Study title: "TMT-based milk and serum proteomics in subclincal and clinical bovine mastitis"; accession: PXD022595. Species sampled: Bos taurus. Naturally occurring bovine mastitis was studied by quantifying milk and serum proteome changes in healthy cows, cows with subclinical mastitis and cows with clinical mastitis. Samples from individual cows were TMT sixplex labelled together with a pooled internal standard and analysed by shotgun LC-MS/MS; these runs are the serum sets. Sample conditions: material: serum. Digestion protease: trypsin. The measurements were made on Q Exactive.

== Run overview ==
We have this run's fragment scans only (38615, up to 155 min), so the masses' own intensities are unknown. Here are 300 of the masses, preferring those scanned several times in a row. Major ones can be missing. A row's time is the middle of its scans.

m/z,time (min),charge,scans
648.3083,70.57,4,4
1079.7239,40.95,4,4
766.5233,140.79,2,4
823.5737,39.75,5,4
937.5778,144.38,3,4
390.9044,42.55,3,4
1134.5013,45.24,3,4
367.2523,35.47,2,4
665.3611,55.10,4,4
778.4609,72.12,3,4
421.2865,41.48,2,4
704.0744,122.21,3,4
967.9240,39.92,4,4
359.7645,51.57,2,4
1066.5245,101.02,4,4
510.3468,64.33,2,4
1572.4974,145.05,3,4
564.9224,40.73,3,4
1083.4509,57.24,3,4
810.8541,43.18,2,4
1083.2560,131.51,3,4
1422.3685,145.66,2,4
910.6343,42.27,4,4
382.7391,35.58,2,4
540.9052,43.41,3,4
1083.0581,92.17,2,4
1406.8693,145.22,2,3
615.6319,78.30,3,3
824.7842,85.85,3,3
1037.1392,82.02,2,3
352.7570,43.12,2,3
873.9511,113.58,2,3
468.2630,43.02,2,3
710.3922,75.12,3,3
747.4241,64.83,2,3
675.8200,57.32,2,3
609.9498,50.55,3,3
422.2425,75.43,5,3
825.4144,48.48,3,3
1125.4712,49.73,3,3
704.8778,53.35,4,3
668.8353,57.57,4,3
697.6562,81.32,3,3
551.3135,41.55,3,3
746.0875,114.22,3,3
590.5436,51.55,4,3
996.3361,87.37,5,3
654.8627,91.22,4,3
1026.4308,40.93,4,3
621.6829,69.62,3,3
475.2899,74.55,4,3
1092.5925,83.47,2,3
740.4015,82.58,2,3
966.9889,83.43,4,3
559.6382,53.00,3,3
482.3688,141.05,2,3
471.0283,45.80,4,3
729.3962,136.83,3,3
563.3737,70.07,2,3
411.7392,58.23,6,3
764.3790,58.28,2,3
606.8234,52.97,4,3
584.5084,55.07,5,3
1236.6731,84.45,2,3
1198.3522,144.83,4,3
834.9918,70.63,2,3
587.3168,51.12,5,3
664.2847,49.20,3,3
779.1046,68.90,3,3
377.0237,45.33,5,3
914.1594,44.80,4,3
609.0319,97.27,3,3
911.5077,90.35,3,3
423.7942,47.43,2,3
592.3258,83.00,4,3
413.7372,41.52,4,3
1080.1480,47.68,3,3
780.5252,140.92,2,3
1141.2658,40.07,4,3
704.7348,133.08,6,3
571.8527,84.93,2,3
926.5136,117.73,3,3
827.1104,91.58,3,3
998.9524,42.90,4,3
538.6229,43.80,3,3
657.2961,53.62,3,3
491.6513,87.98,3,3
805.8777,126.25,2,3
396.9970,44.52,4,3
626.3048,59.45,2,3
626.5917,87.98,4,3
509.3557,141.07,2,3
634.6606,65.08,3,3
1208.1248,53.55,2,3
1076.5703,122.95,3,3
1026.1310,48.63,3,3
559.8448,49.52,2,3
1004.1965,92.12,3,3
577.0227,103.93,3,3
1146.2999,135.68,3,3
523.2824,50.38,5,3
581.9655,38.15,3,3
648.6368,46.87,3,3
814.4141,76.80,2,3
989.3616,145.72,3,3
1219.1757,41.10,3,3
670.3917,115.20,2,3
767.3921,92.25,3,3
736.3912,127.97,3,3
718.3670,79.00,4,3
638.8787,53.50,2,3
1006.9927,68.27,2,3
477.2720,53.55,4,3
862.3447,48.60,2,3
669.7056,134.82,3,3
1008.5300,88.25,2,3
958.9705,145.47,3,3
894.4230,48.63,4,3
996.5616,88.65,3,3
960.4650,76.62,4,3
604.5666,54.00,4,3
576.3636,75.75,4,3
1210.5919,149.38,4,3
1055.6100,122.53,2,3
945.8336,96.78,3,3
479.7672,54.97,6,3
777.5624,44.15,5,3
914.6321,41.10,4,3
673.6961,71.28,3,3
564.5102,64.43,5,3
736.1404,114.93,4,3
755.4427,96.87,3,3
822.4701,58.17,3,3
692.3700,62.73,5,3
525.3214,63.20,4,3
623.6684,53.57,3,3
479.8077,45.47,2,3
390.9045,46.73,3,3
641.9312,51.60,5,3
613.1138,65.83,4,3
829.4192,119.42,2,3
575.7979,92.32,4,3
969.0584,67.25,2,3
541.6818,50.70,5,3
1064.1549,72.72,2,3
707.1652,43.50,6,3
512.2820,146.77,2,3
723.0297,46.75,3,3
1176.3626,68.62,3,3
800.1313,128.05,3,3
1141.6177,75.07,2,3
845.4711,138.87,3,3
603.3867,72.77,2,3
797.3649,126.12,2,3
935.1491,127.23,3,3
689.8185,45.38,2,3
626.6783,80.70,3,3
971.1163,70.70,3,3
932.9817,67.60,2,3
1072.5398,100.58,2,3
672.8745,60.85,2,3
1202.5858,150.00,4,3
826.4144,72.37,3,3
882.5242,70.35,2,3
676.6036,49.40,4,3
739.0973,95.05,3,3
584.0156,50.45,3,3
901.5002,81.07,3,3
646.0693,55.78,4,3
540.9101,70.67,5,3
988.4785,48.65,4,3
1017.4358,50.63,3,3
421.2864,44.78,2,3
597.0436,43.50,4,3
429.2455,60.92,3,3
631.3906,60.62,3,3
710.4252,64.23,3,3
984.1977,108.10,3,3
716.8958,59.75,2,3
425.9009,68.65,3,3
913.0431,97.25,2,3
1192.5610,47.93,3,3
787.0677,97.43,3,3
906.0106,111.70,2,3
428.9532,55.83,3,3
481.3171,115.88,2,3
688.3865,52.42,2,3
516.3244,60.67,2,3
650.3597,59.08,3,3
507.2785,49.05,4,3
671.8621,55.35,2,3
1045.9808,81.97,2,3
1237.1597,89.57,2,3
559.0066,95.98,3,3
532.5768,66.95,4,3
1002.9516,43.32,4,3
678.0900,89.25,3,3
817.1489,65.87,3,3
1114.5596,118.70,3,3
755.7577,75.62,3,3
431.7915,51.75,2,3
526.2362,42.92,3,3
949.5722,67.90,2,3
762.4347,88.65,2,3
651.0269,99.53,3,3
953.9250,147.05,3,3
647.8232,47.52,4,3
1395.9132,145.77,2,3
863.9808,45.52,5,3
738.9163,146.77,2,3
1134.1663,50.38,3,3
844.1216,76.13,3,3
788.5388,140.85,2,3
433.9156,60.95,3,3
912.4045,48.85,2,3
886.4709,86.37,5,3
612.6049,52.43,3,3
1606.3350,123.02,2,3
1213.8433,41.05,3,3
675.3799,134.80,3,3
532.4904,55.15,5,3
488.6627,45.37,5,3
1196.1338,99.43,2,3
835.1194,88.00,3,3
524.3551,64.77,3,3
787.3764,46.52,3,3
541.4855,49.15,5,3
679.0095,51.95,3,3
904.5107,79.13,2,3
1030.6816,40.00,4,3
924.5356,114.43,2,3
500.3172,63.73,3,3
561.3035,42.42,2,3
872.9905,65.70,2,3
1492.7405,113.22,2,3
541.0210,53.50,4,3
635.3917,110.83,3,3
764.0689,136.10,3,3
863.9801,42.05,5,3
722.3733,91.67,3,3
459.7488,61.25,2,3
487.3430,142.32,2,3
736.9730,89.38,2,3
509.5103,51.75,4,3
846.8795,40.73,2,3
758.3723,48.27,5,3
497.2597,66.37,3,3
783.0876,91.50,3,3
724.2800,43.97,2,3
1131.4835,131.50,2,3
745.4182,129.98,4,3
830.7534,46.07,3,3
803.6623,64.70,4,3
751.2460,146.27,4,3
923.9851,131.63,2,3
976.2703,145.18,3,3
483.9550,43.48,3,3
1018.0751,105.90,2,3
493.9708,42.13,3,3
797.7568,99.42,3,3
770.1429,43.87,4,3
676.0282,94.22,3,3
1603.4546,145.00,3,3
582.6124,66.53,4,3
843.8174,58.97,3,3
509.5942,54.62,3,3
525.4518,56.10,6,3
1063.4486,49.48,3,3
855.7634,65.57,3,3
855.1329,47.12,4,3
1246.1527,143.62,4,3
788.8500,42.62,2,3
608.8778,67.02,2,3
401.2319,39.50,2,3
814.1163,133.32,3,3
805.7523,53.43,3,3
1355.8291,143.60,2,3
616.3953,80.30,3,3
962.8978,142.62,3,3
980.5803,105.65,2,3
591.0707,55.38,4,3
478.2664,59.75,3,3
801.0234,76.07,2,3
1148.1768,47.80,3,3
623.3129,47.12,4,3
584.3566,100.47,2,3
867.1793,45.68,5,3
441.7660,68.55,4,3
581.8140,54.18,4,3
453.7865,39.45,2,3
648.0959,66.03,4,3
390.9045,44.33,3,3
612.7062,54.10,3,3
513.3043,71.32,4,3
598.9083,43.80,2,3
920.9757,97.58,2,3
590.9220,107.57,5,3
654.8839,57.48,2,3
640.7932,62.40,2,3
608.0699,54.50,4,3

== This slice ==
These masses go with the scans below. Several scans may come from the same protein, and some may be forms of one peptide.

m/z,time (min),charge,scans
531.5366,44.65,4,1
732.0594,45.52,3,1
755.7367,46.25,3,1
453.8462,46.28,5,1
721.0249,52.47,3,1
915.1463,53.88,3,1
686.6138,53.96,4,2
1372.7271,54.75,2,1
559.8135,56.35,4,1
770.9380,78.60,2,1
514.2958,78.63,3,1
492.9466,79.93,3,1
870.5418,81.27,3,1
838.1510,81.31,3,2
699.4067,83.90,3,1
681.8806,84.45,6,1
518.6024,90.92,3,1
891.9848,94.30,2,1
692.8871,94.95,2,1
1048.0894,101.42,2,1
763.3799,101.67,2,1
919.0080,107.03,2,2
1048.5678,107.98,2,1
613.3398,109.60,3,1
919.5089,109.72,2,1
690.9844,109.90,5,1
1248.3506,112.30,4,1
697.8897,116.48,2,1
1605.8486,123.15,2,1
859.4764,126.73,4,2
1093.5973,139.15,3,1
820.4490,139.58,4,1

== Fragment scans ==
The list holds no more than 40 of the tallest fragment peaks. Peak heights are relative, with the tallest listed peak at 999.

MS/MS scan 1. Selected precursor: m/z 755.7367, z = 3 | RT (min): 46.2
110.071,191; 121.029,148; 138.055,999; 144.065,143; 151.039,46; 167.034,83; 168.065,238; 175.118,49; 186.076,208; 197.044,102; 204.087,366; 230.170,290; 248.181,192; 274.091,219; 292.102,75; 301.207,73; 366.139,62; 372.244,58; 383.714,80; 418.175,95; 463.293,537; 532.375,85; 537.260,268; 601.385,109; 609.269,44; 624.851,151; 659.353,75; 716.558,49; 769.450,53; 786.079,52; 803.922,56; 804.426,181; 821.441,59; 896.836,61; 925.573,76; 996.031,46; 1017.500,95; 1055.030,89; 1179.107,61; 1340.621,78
Hits:
* (tmt)-AAATDTAADAHDPARPGAK(tmt)	0.85
Protein: Alpha-2-macroglobulin (A2M, Q7SIH1)
Peaks accounted for:
H immonium 110.071
tag ion 230.170
b1 301.207
b2 372.244
y7^2 463.293
y4 601.385
y10^2 624.851
b5 659.353
y14^2 803.922
y7 925.573
b9 1017.500
b12 1340.621

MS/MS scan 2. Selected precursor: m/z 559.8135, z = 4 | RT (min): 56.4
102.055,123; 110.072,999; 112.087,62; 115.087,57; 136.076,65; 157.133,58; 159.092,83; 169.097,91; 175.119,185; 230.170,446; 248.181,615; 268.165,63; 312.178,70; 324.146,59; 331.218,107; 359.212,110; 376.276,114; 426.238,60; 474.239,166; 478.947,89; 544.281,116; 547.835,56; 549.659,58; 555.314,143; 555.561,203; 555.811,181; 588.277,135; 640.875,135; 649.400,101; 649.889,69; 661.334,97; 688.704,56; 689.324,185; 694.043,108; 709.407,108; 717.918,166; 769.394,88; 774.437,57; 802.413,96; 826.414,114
Hits:
* (tmt)-EDNTIHWTRPQK(tmt)PR	0.99
Protein: Alpha-2-macroglobulin (A2M, Q7SIH1)
Peaks accounted for:
E immonium 102.055
H immonium 110.072
R-17 immonium 112.087
W immonium 159.092
y1 175.119
tag ion 230.170
HW internal 324.146
a1 331.218
b1 359.212
b2 474.239
y9^3 478.947
y7-17^2 547.835
precursor-18^4 555.314
precursor-17^4 555.561
precursor-17^4 iso1 555.811
b3 588.277
y8-17^2 640.875
a4 661.334
b4 689.324
y9-17^2 709.407
y9^2 717.918
b5 802.413

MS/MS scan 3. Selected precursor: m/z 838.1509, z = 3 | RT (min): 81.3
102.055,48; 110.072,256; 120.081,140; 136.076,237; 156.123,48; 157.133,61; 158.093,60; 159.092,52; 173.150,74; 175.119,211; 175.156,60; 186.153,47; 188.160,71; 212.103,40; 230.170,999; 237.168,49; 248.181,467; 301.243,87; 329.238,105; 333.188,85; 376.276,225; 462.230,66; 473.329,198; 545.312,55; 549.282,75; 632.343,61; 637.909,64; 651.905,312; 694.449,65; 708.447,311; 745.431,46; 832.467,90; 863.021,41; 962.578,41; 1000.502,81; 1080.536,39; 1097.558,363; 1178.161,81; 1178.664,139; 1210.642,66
Hits:
* (tmt)-VSESLSLK(tmt)LPPNVVEESAR	0.99
Protein: Alpha-2-macroglobulin (A2M, Q7SIH1)
Peaks accounted for:
E immonium 102.055
y1-17 158.093
y1 175.119
tag ion 230.170
a1 301.243
b1 329.238
y3 333.188
y4 462.230
b3 545.312
y10^2 549.282
b4 632.343
b8^2 651.905
b9^2 708.447
b5 745.431
b6 832.467
y9 1000.502
y10-17 1080.536
y10 1097.558
y11 1210.642

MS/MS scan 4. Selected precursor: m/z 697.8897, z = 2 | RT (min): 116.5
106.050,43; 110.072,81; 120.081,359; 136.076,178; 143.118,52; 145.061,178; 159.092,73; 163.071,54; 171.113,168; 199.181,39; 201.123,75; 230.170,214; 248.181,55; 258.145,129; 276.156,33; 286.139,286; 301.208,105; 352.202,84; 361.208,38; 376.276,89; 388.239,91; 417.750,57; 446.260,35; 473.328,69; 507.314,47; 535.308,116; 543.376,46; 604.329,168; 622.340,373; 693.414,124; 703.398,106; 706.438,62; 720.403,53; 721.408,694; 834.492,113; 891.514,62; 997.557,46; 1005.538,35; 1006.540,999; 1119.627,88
Hits:
* (tmt)-ASFSVLGDILGS	0.99
Protein: Alpha-2-macroglobulin (A2M, Q7SIH1)
Peaks accounted for:
y1 106.050
F immonium 120.081
LG-28 internal 143.118
y2-18 145.061
y2 163.071
LG internal 171.113
tag ion 230.170
y3-18 258.145
y3 276.156
LGD internal 286.139
b1 301.208
b2 388.239
a3 507.314
b3 535.308
b4-18 604.329
b4 622.340
a5 693.414
b5-18 703.398
b5 721.408
b6 834.492
b7 891.514
b8 1006.540
b9 1119.627

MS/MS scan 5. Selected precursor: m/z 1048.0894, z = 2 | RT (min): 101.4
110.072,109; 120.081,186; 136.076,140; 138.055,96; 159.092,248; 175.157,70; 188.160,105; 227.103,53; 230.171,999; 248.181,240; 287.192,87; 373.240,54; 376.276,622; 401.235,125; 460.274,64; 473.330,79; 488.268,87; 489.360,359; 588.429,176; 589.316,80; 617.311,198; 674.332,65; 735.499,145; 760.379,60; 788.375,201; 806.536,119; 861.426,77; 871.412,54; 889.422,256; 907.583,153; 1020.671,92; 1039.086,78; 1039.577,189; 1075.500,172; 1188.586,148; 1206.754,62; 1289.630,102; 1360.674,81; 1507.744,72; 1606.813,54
Hits:
* (tmt)-GNSEGNTWLTAFVLK(tmt)	0.90
Protein: Alpha-2-macroglobulin (A2M, Q7SIH1)
Peaks accounted for:
F immonium 120.081
W immonium 159.092
tag ion 230.171
b1 287.192
a2 373.240
y1 376.276
b2 401.235
a3 460.274
b3 488.268
y2 489.360
y3 588.429
a4 589.316
b4 617.311
b5 674.332
y4 735.499
a6 760.379
b6 788.375
y5 806.536
a7 861.426
b7-18 871.412
b7 889.422
y6 907.583
y7 1020.671
precursor-18^2 1039.086
precursor-17^2 1039.577
b8 1075.500
b9 1188.586
y8 1206.754
b10 1289.630
b11 1360.674
b12 1507.744
b13 1606.813

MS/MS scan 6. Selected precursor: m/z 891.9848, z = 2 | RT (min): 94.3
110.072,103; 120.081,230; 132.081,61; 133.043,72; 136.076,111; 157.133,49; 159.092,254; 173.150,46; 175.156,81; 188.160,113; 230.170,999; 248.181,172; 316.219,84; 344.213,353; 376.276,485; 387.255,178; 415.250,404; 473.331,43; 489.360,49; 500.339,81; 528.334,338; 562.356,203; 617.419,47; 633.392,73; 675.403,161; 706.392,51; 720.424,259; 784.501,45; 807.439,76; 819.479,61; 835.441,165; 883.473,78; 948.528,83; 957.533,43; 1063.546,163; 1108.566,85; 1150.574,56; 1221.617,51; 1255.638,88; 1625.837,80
Hits:
* (tmt)-NALFC(cam)LDSAWK(tmt)	0.99
Protein: Alpha-2-macroglobulin (A2M, Q7SIH1)
Peaks accounted for:
F immonium 120.081
C(cam) immonium 133.043
W immonium 159.092
tag ion 230.170
a1 316.219
b1 344.213
y1 376.276
a2 387.255
b2 415.250
a3 500.339
b3 528.334
y2 562.356
y3 633.392
b4 675.403
y4 720.424
a5 807.439
b5 835.441
precursor-17^2 883.473
b7 1063.546
y7 1108.566
b8 1150.574
b9 1221.617
y8 1255.638

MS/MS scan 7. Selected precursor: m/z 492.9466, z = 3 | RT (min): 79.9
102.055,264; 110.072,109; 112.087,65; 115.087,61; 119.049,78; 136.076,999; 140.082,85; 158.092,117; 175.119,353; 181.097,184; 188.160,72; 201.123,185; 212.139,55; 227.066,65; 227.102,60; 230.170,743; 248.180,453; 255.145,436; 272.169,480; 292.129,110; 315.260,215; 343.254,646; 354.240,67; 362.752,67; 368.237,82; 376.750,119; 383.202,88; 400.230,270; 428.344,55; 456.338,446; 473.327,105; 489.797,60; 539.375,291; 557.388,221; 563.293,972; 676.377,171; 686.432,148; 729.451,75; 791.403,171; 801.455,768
Hits:
* (tmt)-LLTEDIYQPR	0.99
Protein: Alpha-2-macroglobulin (A2M, Q7SIH1)
Peaks accounted for:
E immonium 102.055
R-17 immonium 112.087
Y immonium 136.076
y1-17 158.092
y1 175.119
tag ion 230.170
y2-17 255.145
y2 272.169
YQ internal 292.129
a1 315.260
b1 343.254
y3-17 383.202
y3 400.230
a2 428.344
b2 456.338
b3-18 539.375
b3 557.388
y4 563.293
y5 676.377
b4 686.432
y6 791.403
b5 801.455

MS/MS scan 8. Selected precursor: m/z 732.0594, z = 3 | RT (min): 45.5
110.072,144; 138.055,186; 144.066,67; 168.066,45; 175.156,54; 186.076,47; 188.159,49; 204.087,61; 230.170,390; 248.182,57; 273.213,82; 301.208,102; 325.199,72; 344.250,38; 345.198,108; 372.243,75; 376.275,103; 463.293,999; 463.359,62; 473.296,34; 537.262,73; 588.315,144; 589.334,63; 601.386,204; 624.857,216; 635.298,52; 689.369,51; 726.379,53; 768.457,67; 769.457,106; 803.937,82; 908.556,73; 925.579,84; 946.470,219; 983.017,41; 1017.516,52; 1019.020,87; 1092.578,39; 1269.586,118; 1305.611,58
Against scan 1, the neutral mass is about 71.03 Da lighter. Recurring here: scan 1's b1, b2, y4, y7, y7^2, y10^2 and y14^2. Shifted by that mass: that scan's b5 to 588.315 (b4 here), b9 to 946.470 (b8 here), b12 to 1269.586 (b11 here).
Hits:
* (tmt)-AATDTAADAHDPARPGAK(tmt)	0.99
Protein: Alpha-2-macroglobulin (A2M, Q7SIH1)
Peaks accounted for:
H immonium 110.072
tag ion 230.170
a1 273.213
b1 301.208
PAR internal 325.199
a2 344.250
b2 372.243
y1 376.275
y7^2 463.293
b3 473.296
b4 588.315
y9^2 589.334
y4 601.386
y10^2 624.857
b11^2 635.298
b5 689.369
precursor-17^3 726.379
y14^2 803.937
y7-17 908.556
y7 925.579
b8 946.470
b9 1017.516
b11 1269.586

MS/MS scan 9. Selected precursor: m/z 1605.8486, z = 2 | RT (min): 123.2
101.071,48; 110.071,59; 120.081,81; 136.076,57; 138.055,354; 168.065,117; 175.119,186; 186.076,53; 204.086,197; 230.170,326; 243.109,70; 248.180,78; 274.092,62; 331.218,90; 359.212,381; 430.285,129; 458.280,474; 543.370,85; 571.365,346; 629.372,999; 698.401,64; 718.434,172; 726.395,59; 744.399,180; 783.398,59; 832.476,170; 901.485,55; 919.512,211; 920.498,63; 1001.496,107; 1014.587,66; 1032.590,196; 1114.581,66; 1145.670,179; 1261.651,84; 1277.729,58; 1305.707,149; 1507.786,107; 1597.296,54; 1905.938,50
Hits:
* (tmt)-EVIFNSLLC(cam)PSVDFVFLGAEDGGQVLR	0.90
Protein: Alpha-2-macroglobulin (A2M, Q7SIH1)
Peaks accounted for:
Q immonium 101.071
F immonium 120.081
y1 175.119
tag ion 230.170
GGQ internal 243.109
a1 331.218
b1 359.212
a2 430.285
b2 458.280
a3 543.370
b3 571.365
y6 629.372
b4 718.434
y7-18 726.395
y7 744.399
b5 832.476
b6 919.512
y10 1001.496
b7-18 1014.587
b7 1032.590
y11 1114.581
b8 1145.670
y12 1261.651
b9 1305.707
y14 1507.786

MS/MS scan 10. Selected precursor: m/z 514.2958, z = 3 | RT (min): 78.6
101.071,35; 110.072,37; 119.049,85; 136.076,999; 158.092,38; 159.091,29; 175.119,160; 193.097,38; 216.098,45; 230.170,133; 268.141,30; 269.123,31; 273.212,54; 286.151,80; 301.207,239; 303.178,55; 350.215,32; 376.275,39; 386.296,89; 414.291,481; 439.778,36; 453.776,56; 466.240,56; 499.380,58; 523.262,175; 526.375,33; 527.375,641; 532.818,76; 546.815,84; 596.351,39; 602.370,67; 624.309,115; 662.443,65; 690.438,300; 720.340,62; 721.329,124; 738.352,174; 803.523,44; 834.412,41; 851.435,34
Hits:
* (tmt)-AILYLNTGYQR	0.99
Protein: Alpha-2-macroglobulin (A2M, Q7SIH1)
Peaks accounted for:
Q immonium 101.071
Y immonium 136.076
y1-17 158.092
y1 175.119
NT internal 216.098
tag ion 230.170
a1 273.212
y2-17 286.151
b1 301.207
y2 303.178
a2 386.296
b2 414.291
y3 466.240
a3 499.380
y4 523.262
b3 527.375
y5 624.309
a4 662.443
b4 690.438
y6-18 720.340
y6-17 721.329
y6 738.352
b5 803.523
y7-17 834.412
y7 851.435

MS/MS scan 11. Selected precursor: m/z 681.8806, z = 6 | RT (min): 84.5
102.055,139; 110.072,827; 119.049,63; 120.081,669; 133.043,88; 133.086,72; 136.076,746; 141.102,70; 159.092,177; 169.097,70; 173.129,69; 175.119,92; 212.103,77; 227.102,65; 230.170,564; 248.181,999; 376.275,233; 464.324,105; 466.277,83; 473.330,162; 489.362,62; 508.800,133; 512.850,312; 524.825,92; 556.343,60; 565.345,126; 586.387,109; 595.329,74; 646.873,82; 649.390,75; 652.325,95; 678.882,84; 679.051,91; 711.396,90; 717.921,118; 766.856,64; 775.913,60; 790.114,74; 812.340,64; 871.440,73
Hits:
* (tmt)-RTEVLTSLYEEAVK(tmt)EDNTIHWTRPQK(tmt)PR picked at isotope +2	0.55
* (tmt)-RTEVLTSLYEEAVK(tmt)EDN(deam)TIHWTRPQK(tmt)PR picked at isotope +1	0.30
A deamidated peptide is hard to tell from a heavier isotope of the unmodified one.
Protein: Alpha-2-macroglobulin (A2M, Q7SIH1)
Peaks accounted for (top candidate):
E immonium 102.055
H immonium 110.072
Y immonium 136.076
W immonium 159.092
y1 175.119
tag ion 230.170
b7^2 508.800
y7^2 556.343
b8^2 565.345
b9^2 646.873
y8^2 649.390
b10^2 711.396
y9^2 717.921
b11^2 775.913

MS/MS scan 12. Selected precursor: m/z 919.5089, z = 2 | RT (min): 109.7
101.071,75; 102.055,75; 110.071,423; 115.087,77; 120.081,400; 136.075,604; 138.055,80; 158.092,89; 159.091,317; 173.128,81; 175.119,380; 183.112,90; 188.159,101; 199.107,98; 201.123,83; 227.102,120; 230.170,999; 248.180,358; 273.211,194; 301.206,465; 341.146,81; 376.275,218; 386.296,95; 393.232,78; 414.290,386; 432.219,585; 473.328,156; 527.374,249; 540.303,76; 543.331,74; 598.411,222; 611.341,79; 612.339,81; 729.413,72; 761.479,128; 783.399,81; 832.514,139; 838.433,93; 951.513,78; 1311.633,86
Hits:
* (tmt)-ALLAYAFALAGN(deam)QER	0.95
Protein: Alpha-2-macroglobulin (A2M, Q7SIH1)
Peaks accounted for:
Q immonium 101.071
E immonium 102.055
F immonium 120.081
Y immonium 136.075
y1-17 158.092
y1 175.119
tag ion 230.170
a1 273.211
b1 301.206
a2 386.296
b2 414.290
y3 432.219
b3 527.374
b4 598.411
b5 761.479
b6 832.514
y12 1311.633

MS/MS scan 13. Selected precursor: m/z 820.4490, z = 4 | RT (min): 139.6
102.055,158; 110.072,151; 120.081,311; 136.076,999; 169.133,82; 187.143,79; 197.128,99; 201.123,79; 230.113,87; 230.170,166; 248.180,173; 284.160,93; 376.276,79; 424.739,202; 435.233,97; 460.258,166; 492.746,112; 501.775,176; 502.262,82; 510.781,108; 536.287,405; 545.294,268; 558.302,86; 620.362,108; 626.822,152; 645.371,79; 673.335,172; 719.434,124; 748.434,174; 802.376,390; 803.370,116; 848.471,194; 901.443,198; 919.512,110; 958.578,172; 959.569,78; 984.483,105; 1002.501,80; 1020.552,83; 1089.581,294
Hits:
* (tmt)-GGVDDEVTLSAYITIALLEMPLPVTHPVV	0.90
Protein: Alpha-2-macroglobulin (A2M, Q7SIH1)
Peaks accounted for:
E immonium 102.055
H immonium 110.072
Y immonium 136.076
tag ion 230.170
PVTH internal 435.233
b4 558.302
PLPVTH internal 645.371
b5 673.335
y7 748.434
b6 802.376
b7 901.443
y9 958.578
b8-18 984.483
b8 1002.501

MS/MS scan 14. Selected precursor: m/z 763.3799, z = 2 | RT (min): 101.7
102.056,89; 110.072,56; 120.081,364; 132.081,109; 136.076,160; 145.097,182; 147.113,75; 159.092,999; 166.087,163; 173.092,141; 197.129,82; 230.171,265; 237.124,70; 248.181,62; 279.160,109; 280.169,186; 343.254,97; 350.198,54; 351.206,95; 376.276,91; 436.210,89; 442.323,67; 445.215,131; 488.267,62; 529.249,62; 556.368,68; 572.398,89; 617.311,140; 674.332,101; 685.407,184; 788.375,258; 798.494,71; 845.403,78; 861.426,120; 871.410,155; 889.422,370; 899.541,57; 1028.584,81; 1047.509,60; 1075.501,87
Relative to scan 5, this peptide measures about 569.42 Da lighter. Shared peaks include that scan's b3, b4, b5, b6, b7 and b8. Moved by the same mass: that scan's y5 to 237.124 (y2 here).
Hits:
* (tmt)-GNSEGNTWLTAF	0.99
Protein: Alpha-2-macroglobulin (A2M, Q7SIH1)
Peaks accounted for:
E immonium 102.056
F immonium 120.081
TA-28 internal 145.097
W immonium 159.092
y1 166.087
TA internal 173.092
tag ion 230.171
y2 237.124
b3 488.267
b4 617.311
b5 674.332
b6 788.375
a7 861.426
b7-18 871.410
b7 889.422
a8 1047.509
b8 1075.501

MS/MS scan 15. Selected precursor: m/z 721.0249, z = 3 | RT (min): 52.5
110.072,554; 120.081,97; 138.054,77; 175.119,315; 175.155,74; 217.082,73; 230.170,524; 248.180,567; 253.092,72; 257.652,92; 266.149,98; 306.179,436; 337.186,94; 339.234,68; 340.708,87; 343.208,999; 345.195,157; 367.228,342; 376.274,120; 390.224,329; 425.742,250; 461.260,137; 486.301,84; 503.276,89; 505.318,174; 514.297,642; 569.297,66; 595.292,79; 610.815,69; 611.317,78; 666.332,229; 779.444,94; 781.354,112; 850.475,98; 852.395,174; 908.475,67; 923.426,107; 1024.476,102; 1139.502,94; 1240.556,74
Hits:
* (tmt)-HFPPAAATDTAADAHDPAR	0.99
Protein: Alpha-2-macroglobulin (A2M, Q7SIH1)
Peaks accounted for:
H immonium 110.072
F immonium 120.081
y1 175.119
TD internal 217.082
tag ion 230.170
HD internal 253.092
b2^2 257.652
PPA internal 266.149
b3^2 306.179
PPAA internal 337.186
a1 339.234
y3 343.208
b1 367.228
b5^2 390.224
b6^2 425.742
b7^2 461.260
a2 486.301
b2 514.297
b9^2 569.297
y5 595.292
b10-18^2 610.815
b10-18^2 iso1 611.317
y6 666.332
b5 779.444
y7 781.354
b6 850.475
y8 852.395
y9 923.426
y10 1024.476
y11 1139.502
y12 1240.556

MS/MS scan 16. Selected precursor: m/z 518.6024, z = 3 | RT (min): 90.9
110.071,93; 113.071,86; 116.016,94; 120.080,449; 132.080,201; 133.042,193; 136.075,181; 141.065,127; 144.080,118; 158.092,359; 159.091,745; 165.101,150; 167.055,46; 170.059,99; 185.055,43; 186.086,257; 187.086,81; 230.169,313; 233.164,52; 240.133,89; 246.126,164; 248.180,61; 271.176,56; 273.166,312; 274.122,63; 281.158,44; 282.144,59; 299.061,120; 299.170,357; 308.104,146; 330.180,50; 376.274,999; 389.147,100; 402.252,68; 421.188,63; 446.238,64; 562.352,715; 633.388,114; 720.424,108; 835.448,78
Compared with scan 6, this peptide measures about 229.17 Da lighter. The peaks in common include that scan's y1, y2, y3 and y4. Moved by the same mass: scan 6's b2 to 186.086, b3 to 299.170, b4 to 446.238.
Hits:
* NALFC(cam)LDSAWK(tmt)	0.99
Protein: Alpha-2-macroglobulin (A2M, Q7SIH1)
Peaks accounted for:
F immonium 120.080
C(cam) immonium 133.042
a2 158.092
W immonium 159.091
b2 186.086
tag ion 230.169
C(cam)L-28 internal 246.126
a3 271.176
y2-17^2 273.166
C(cam)L internal 274.122
b3-18 281.158
b3-17 282.144
b3 299.170
FC(cam) internal 308.104
y1 376.274
C(cam)LD internal 389.147
LFC(cam) internal 421.188
b4 446.238
y2 562.352
y3 633.388
y4 720.424
y5 835.448

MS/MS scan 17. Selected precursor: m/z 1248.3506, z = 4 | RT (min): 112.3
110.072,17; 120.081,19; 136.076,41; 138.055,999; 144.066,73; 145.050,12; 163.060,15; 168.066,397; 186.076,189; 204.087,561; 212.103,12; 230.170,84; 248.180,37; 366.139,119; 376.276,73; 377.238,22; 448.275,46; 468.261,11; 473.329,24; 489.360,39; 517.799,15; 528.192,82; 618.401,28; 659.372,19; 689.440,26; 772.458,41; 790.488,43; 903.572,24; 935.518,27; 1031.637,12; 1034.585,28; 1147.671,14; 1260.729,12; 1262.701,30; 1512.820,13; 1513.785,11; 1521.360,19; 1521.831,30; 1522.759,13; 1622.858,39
Hits: not identified

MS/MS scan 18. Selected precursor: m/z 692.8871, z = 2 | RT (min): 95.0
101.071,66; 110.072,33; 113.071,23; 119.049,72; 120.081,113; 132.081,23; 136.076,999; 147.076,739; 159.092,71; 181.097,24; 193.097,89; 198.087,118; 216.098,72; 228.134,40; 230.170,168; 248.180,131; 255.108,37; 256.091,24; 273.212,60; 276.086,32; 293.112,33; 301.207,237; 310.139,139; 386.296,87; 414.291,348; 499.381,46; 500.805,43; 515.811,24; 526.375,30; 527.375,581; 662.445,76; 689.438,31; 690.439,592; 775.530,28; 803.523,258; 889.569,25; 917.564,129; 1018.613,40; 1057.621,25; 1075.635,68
Relative to scan 10, this peptide measures about 156.11 Da lighter. Shared peaks include scan 10's b1, b2, b3, b4 and b5. Shifted by that mass: scan 10's y2 to 147.076 (y1 here), y3 to 310.139 (y2 here).
Hits:
* (tmt)-AILYLNTGYQ	0.99
Protein: Alpha-2-macroglobulin (A2M, Q7SIH1)
Peaks accounted for:
Q immonium 101.071
Y immonium 136.076
y1 147.076
NT-18 internal 198.087
NT internal 216.098
LN internal 228.134
tag ion 230.170
a1 273.212
y2-17 293.112
b1 301.207
y2 310.139
a2 386.296
b2 414.291
a3 499.381
b3 527.375
a4 662.445
b4 690.439
a5 775.530
b5 803.523
a6 889.569
b6 917.564
b7 1018.613
b8-18 1057.621
b8 1075.635

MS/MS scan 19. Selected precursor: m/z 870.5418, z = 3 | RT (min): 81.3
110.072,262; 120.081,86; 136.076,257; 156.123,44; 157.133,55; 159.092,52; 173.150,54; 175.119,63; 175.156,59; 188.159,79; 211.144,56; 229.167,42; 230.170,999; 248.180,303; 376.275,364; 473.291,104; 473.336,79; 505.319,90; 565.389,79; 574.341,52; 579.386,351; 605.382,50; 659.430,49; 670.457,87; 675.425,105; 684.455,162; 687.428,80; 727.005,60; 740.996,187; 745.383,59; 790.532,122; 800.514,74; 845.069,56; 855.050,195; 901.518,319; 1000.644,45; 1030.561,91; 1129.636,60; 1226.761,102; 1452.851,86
Hits:
* (tmt)-KDTIIK(tmt)PLLVEPEGLEK(tmt)	0.55
* K(tmt)DTIIK(tmt)PLLVEPEGLEK(tmt)	0.40
These differ only in where the modification sits.
Protein: Alpha-2-macroglobulin (A2M, Q7SIH1)
Peaks accounted for (top candidate):
PL internal 211.144
tag ion 230.170
y1 376.275
b2 473.291
y2 505.319
b3 574.341
b6^2 579.386
a4 659.430
y4 675.425
b8^2 684.455
b4 687.428
b9^2 740.996
b10^2 790.532
b5 800.514
b11^2 855.050
y6 901.518
y7 1030.561
y8 1129.636
y11 1452.851

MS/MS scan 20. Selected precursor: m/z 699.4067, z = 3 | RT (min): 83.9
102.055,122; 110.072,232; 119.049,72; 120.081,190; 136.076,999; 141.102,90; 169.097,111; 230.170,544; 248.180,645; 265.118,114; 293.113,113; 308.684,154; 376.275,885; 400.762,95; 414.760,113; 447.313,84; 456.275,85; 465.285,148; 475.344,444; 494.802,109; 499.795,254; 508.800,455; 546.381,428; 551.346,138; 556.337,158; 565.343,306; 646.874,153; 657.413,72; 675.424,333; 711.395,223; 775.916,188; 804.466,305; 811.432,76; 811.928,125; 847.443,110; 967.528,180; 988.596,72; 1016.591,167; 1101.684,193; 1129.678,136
Hits:
* (tmt)-RTEVLTSLYEEAVK(tmt)	0.99
Protein: Alpha-2-macroglobulin (A2M, Q7SIH1)
Peaks accounted for:
E immonium 102.055
Y immonium 136.076
tag ion 230.170
YE-28 internal 265.118
YE internal 293.113
b3^2 308.684
y1 376.275
b5^2 414.760
b6-18^2 456.275
b6^2 465.285
y2 475.344
b7-18^2 499.795
b7^2 508.800
y3 546.381
b8-18^2 556.337
b8^2 565.343
b9^2 646.874
y4-18 657.413
y4 675.424
b10^2 711.395
b11^2 775.916
y5 804.466
b12^2 811.432
b12^2 iso1 811.928
y6 967.528
a7 988.596
b7 1016.591
a8 1101.684
b8 1129.678

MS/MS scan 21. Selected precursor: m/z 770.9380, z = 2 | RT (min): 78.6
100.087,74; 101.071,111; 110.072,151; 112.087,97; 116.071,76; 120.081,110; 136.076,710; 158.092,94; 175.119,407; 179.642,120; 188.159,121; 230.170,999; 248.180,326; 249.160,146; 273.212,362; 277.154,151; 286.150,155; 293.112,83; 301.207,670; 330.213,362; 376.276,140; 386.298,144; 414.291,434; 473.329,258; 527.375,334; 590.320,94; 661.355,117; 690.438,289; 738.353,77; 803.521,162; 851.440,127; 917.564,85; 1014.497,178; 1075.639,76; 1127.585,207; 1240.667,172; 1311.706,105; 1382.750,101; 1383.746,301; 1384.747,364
The same neutral mass as scan 10, at another charge and at about the same time. Shared peaks include that scan's b1, b2, b3, b4, b5, y1, y6 and y7.
Hits:
* (tmt)-AILYLNTGYQR	0.99
Protein: Alpha-2-macroglobulin (A2M, Q7SIH1)
Peaks accounted for:
Q immonium 101.071
R-17 immonium 112.087
Y immonium 136.076
y1-17 158.092
y1 175.119
tag ion 230.170
LY-28 internal 249.160
a1 273.212
LY internal 277.154
y2-17 286.150
b1 301.207
a2 386.298
b2 414.291
b3 527.375
b4 690.438
y6 738.353
b5 803.521
y7 851.440
b6 917.564
y8 1014.497
b8 1075.639
y9 1127.585
y10 1240.667

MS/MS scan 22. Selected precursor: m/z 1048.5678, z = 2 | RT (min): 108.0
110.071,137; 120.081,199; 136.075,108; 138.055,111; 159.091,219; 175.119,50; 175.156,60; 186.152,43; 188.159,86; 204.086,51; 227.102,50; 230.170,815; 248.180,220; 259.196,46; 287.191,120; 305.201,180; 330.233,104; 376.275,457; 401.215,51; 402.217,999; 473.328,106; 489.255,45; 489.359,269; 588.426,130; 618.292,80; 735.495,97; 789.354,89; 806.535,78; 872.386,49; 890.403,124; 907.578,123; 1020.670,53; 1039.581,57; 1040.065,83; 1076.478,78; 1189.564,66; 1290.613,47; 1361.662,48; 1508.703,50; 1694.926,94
Relative to scan 5, this peptide measures about 0.96 Da heavier. Recurring here: that scan's b1, y1, y2, y3, y4, y5, y6 and y7. Shifted by that mass: scan 5's b8 to 1076.478, b9 to 1189.564, b10 to 1290.613.
Hits:
* (tmt)-GN(deam)SEGNTWLTAFVLK(tmt)	0.99
Protein: Alpha-2-macroglobulin (A2M, Q7SIH1)
Peaks accounted for:
F immonium 120.081
W immonium 159.091
tag ion 230.170
a1 259.196
b1 287.191
y1 376.275
TWL internal 401.215
b2 402.217
y2 489.359
y3 588.426
b4 618.292
y4 735.495
b6 789.354
y5 806.535
b7-18 872.386
b7 890.403
y6 907.578
y7 1020.670
precursor-17^2 1040.065
b8 1076.478
b9 1189.564
b10 1290.613
b11 1361.662
y13 1694.926

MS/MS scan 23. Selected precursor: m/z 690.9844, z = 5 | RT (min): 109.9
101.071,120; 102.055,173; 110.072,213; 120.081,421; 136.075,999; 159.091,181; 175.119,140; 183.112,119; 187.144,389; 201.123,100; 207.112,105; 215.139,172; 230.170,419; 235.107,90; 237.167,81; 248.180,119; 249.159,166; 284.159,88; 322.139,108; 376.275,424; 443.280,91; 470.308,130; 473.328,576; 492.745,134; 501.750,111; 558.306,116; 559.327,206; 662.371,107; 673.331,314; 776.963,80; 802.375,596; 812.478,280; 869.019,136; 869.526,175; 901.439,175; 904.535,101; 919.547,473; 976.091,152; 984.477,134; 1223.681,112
Compared with scan 13, this peptide measures about 172.12 Da heavier. The peaks in common include that scan's b4, b5, b6 and b7.
Hits:
* (tmt)-GGVDDEVTLSAYITIALLEM(ox)PLPVTHPVVR	0.90
Protein: Alpha-2-macroglobulin (A2M, Q7SIH1)
Peaks accounted for:
E immonium 102.055
H immonium 110.072
Y immonium 136.075
y1 175.119
tag ion 230.170
SAY internal 322.139
b3 443.280
y4 470.308
b4 558.306
b5 673.331
b6 802.375
b7 901.439
y8 904.535
b8-18 984.477

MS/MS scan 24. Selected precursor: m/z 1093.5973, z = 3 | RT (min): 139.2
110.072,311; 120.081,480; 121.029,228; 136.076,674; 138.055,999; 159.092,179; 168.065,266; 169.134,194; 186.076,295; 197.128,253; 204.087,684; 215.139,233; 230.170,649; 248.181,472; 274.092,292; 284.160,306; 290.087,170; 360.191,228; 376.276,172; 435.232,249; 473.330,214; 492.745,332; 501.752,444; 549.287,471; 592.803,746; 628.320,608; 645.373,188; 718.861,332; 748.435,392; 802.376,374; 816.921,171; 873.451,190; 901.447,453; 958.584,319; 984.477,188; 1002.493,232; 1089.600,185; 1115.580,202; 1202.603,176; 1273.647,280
Same neutral mass as scan 13, at another charge and at about the same time. Shared peaks include that scan's b6, b7, b8 and y7.
Hits:
* (tmt)-GGVDDEVTLSAYITIALLEMPLPVTHPVV	0.85
Protein: Alpha-2-macroglobulin (A2M, Q7SIH1)
Peaks accounted for:
H immonium 110.072
Y immonium 136.076
tag ion 230.170
PVTH internal 435.232
PLPVTH internal 645.373
y7 748.435
b6 802.376
a7 873.451
b7 901.447
b8-18 984.477
b8 1002.493
y10 1089.600
b9 1115.580
b10 1202.603
b11 1273.647

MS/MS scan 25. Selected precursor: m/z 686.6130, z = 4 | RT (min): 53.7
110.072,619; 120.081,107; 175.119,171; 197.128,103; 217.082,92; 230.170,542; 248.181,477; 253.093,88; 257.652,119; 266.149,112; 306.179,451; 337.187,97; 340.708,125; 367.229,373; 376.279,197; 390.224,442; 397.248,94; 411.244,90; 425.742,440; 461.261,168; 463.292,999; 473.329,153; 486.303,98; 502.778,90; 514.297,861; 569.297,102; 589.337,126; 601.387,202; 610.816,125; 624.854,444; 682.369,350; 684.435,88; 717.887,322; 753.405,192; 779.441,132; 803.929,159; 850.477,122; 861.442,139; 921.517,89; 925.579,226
Compared with scan 1, the neutral mass is about 478.23 Da heavier. Shared peaks include that scan's y4, y7, y7^2, y10^2 and y14^2. Shifted by that mass: scan 1's b1 to 779.441 (b5 here), b2 to 850.477 (b6 here).
Hits:
* (tmt)-HFPPAAATDTAADAHDPARPGAK(tmt)	0.99
Protein: Alpha-2-macroglobulin (A2M, Q7SIH1)
Peaks accounted for:
H immonium 110.072
F immonium 120.081
TD internal 217.082
tag ion 230.170
HD internal 253.093
b2^2 257.652
PPA internal 266.149
b3^2 306.179
PPAA internal 337.187
b1 367.229
y1 376.279
b5^2 390.224
b6^2 425.742
b7^2 461.261
y7^2 463.292
a2 486.303
b8-18^2 502.778
b2 514.297
b9^2 569.297
y9^2 589.337
y4 601.387
b10-18^2 610.816
y10^2 624.854
y11^2 682.369
y12^2 717.887
y13^2 753.405
b5 779.441
y14^2 803.929
b6 850.477
y15^2 861.442
b7 921.517
y7 925.579

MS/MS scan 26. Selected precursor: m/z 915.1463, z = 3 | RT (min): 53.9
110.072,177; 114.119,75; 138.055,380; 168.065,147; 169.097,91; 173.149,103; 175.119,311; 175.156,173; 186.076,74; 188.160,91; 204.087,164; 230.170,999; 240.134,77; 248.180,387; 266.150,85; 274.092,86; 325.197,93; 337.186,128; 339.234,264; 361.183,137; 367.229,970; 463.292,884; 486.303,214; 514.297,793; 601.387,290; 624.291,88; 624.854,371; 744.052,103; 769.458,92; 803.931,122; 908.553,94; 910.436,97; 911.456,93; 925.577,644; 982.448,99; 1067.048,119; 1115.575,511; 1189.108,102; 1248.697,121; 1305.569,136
The same neutral mass as scan 25, in a different charge state and at about the same time. The peaks in common include that scan's b1, b2, y4, y7, y7^2, y10^2 and y14^2.
Hits:
* (tmt)-HFPPAAATDTAADAHDPARPGAK(tmt)	0.90
Protein: Alpha-2-macroglobulin (A2M, Q7SIH1)
Peaks accounted for:
H immonium 110.072
PA internal 169.097
tag ion 230.170
PAA internal 240.134
PPA internal 266.150
PAR internal 325.197
PPAA internal 337.186
a1 339.234
b1 367.229
y7^2 463.292
a2 486.303
b2 514.297
y4 601.387
y10^2 624.854
y21^3 744.052
y14^2 803.931
y7-17 908.553
y7 925.577
y20^2 1067.048
y21^2 1115.575
y22^2 1189.108
y10 1248.697

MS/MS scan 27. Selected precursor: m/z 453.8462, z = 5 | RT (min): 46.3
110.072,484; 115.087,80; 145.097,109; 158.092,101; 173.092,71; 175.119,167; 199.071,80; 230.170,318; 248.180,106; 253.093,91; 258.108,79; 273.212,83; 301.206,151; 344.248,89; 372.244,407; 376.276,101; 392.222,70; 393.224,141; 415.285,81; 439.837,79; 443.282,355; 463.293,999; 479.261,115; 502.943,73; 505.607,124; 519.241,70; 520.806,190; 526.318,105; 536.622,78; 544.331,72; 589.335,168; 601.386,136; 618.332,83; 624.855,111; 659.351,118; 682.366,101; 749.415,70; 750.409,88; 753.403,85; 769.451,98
Same neutral mass as scan 1, in a different charge state and at about the same time. The peaks in common include scan 1's b1, b2, b5, y4, y7^2 and y10^2.
Hits:
* (tmt)-AAATDTAADAHDPARPGAK(tmt)	0.99
Protein: Alpha-2-macroglobulin (A2M, Q7SIH1)
Peaks accounted for:
H immonium 110.072
AT-28 internal 145.097
AT internal 173.092
tag ion 230.170
HD internal 253.093
AAD internal 258.108
a1 273.212
b1 301.206
a2 344.248
b2 372.244
y1 376.276
y9^3 393.224
a3 415.285
b3 443.282
y7^2 463.293
y8^2 520.806
b4-18 526.318
b4 544.331
y9^2 589.335
y4 601.386
y10^2 624.855
b5 659.351
y11^2 682.366
y13^2 753.403

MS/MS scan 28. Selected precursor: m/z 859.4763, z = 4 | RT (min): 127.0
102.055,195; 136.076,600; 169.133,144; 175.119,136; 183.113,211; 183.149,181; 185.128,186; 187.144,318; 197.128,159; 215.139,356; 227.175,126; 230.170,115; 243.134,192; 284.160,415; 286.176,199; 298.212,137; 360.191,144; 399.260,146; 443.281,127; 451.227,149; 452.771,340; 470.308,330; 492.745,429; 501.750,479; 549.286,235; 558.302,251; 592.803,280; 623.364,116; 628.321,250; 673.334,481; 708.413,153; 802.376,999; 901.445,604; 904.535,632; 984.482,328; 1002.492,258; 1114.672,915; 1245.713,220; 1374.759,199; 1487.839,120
Relative to scan 23, this peptide measures about 16.01 Da lighter. Shared peaks include scan 23's b3, b4, b5, b6, b7, y1, y4 and y8.
Hits:
* (tmt)-GGVDDEVTLSAYITIALLEMPLPVTHPVVR	0.90
Protein: Alpha-2-macroglobulin (A2M, Q7SIH1)
Peaks accounted for:
E immonium 102.055
Y immonium 136.076
PV-28 internal 169.133
y1 175.119
IA internal 185.128
TL-28 internal 187.144
PV internal 197.128
TL internal 215.139
LL internal 227.175
tag ion 230.170
LE internal 243.134
TIA internal 286.176
IAL internal 298.212
ITIA internal 399.260
b3 443.281
y8^2 452.771
y4 470.308
b4 558.302
y11^2 623.364
b5 673.334
y6 708.413
b6 802.376
b7 901.445
y8 904.535
b8-18 984.482
b8 1002.492
y10 1114.672
y11 1245.713
y12 1374.759
y13 1487.839

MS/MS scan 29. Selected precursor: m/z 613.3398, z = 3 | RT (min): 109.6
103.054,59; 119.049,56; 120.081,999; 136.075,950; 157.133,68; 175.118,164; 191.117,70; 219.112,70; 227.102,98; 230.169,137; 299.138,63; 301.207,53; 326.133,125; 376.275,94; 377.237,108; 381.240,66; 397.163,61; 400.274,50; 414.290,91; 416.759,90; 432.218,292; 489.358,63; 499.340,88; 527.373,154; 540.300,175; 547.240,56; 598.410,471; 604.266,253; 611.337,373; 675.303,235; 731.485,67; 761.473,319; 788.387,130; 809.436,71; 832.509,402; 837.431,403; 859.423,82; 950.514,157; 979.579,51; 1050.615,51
Same neutral mass as scan 12, at another charge and at about the same time. Recurring here: that scan's b1, b2, b3, b4, b5, b6, y1 and y3.
Hits:
* (tmt)-ALLAYAFALAGN(deam)QER	0.98
Protein: Alpha-2-macroglobulin (A2M, Q7SIH1)
Peaks accounted for:
F immonium 120.081
Y immonium 136.075
y1 175.118
AF-28 internal 191.117
AF internal 219.112
tag ion 230.169
b1 301.207
b2 414.290
y3 432.218
b3 527.373
y4 547.240
b4 598.410
y5 604.266
y6 675.303
b5 761.473
y7 788.387
b6 832.509
y8 859.423
b7 979.579
b8 1050.615

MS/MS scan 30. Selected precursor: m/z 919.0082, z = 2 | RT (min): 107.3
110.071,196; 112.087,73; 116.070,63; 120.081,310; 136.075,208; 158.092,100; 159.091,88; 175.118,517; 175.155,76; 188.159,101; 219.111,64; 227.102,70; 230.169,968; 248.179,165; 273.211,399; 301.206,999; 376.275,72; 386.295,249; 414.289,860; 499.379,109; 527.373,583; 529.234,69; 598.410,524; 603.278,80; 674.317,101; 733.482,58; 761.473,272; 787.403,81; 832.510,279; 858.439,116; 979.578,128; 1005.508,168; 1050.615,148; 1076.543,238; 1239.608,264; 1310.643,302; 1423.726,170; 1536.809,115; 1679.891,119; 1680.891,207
Relative to scan 29, the neutral mass is about 1.00 Da lighter. Shared peaks include that scan's b2, b3, b4, b5, b6, b7, b8 and y1. Shifted by that mass: scan 29's y5 to 603.278, y6 to 674.317, y7 to 787.403, y8 to 858.439.
Hits:
* (tmt)-ALLAYAFALAGNQER	0.99
Protein: Alpha-2-macroglobulin (A2M, Q7SIH1)
Peaks accounted for:
R-17 immonium 112.087
F immonium 120.081
Y immonium 136.075
y1-17 158.092
y1 175.118
AF internal 219.111
tag ion 230.169
a1 273.211
b1 301.206
a2 386.295
b2 414.289
a3 499.379
b3 527.373
y4-17 529.234
b4 598.410
y5 603.278
y6 674.317
a5 733.482
b5 761.473
y7 787.403
b6 832.510
y8 858.439
b7 979.578
y9 1005.508
b8 1050.615
y10 1076.543
y11 1239.608
y12 1310.643
y13 1423.726
y14 1536.809

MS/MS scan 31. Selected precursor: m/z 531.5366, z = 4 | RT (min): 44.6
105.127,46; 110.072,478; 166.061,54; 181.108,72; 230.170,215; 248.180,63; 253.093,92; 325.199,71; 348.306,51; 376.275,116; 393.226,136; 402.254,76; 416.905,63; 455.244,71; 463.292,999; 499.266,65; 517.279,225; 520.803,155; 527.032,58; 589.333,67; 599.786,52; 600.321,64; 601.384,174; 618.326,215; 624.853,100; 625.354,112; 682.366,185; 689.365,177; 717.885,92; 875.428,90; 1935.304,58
Against scan 8, the neutral mass is about 71.04 Da lighter. Recurring here: scan 8's y1, y4, y7^2, y9^2 and y10^2. Moved by the same mass, divided by the ion's charge: scan 8's b3 to 402.254 (b2 here), b4 to 517.279 (b3 here), b5 to 618.326 (b4 here), b8 to 875.428 (b7 here), b11^2 to 599.786 (b10^2 here).
Hits:
* (tmt)-ATDTAADAHDPARPGAK(tmt)	0.99
Protein: Alpha-2-macroglobulin (A2M, Q7SIH1)
Peaks accounted for:
H immonium 110.072
tag ion 230.170
HD internal 253.093
PAR internal 325.199
y1 376.275
y9^3 393.226
b2 402.254
y10^3 416.905
y11^3 455.244
y7^2 463.292
b3-18 499.266
b3 517.279
y8^2 520.803
precursor-18^4 527.032
y9^2 589.333
b10^2 599.786
b4-18 600.321
y4 601.384
b4 618.326
y10^2 624.853
y10^2 iso1 625.354
y11^2 682.366
b5 689.365
y12^2 717.885
b7 875.428

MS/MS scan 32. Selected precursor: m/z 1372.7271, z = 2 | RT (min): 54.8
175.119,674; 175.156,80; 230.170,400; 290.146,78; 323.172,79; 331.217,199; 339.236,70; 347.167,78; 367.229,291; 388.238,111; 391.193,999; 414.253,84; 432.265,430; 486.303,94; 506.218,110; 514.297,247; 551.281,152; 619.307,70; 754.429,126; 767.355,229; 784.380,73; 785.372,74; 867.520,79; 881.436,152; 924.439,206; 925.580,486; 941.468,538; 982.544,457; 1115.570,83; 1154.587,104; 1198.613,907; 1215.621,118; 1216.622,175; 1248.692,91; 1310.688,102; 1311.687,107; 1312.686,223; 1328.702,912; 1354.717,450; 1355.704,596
Hits:
* (tmt)-HFPPAAATDTAADAHDPARPGAK(tmt) picked at isotope +1	0.60
Protein: Alpha-2-macroglobulin (A2M, Q7SIH1), if the peptide is right
Peaks accounted for:
tag ion 230.170
a1 339.236
b1 367.229
a2 486.303
b2 514.297
y7 925.580
y21^2 1115.570
y10 1248.692

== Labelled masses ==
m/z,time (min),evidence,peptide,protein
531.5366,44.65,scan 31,(tmt)-ATDTAADAHDPARPGAK(tmt),A2M
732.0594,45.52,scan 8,(tmt)-AATDTAADAHDPARPGAK(tmt),A2M
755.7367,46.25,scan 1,(tmt)-AAATDTAADAHDPARPGAK(tmt),A2M
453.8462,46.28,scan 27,(tmt)-AAATDTAADAHDPARPGAK(tmt),A2M
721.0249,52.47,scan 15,(tmt)-HFPPAAATDTAADAHDPAR,A2M
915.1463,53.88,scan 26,(tmt)-HFPPAAATDTAADAHDPARPGAK(tmt),A2M
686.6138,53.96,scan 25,(tmt)-HFPPAAATDTAADAHDPARPGAK(tmt),A2M
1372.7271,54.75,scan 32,(tmt)-HFPPAAATDTAADAHDPARPGAK(tmt) picked at isotope +1 (uncertain),"A2M, if the peptide is right"
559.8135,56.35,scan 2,(tmt)-EDNTIHWTRPQK(tmt)PR,A2M
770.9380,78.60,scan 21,(tmt)-AILYLNTGYQR,A2M
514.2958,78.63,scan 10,(tmt)-AILYLNTGYQR,A2M
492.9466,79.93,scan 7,(tmt)-LLTEDIYQPR,A2M
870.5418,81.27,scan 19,(tmt)-KDTIIK(tmt)PLLVEPEGLEK(tmt) (site uncertain),A2M
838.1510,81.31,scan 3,(tmt)-VSESLSLK(tmt)LPPNVVEESAR,A2M
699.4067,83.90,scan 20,(tmt)-RTEVLTSLYEEAVK(tmt),A2M
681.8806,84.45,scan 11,(tmt)-RTEVLTSLYEEAVK(tmt)EDNTIHWTRPQK(tmt)PR picked at isotope +2 (uncertain),A2M
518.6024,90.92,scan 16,NALFC(cam)LDSAWK(tmt),A2M
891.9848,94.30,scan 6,(tmt)-NALFC(cam)LDSAWK(tmt),A2M
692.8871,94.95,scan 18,(tmt)-AILYLNTGYQ,A2M
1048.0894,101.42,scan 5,(tmt)-GNSEGNTWLTAFVLK(tmt),A2M
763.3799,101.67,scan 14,(tmt)-GNSEGNTWLTAF,A2M
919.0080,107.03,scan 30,(tmt)-ALLAYAFALAGNQER,A2M
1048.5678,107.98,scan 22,(tmt)-GN(deam)SEGNTWLTAFVLK(tmt),A2M
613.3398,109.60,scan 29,(tmt)-ALLAYAFALAGN(deam)QER,A2M
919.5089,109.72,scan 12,(tmt)-ALLAYAFALAGN(deam)QER,A2M
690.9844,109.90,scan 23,(tmt)-GGVDDEVTLSAYITIALLEM(ox)PLPVTHPVVR,A2M
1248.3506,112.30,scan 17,unassigned,-
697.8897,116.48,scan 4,(tmt)-ASFSVLGDILGS,A2M
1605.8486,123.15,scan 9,(tmt)-EVIFNSLLC(cam)PSVDFVFLGAEDGGQVLR,A2M
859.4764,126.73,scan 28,(tmt)-GGVDDEVTLSAYITIALLEMPLPVTHPVVR,A2M
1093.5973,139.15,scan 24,(tmt)-GGVDDEVTLSAYITIALLEMPLPVTHPVV,A2M
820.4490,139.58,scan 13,(tmt)-GGVDDEVTLSAYITIALLEMPLPVTHPVV,A2M

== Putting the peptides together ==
- Scans 1, 2, 3, 4, 5, 6, 7, 8, 9, 10, 11, 12, 13, 14, 15, 16, 18, 19, 20, 21, 22, 23, 24, 25, 26, 27, 28, 29, 30 and 31: 21 peptides of Alpha-2-macroglobulin (A2M, Q7SIH1). These scans cover residues 897-994, 1041-1051, 1070-1084, 1130-1170 and 1185-1237 of its 1510 residues. Scan 32 may belong here too.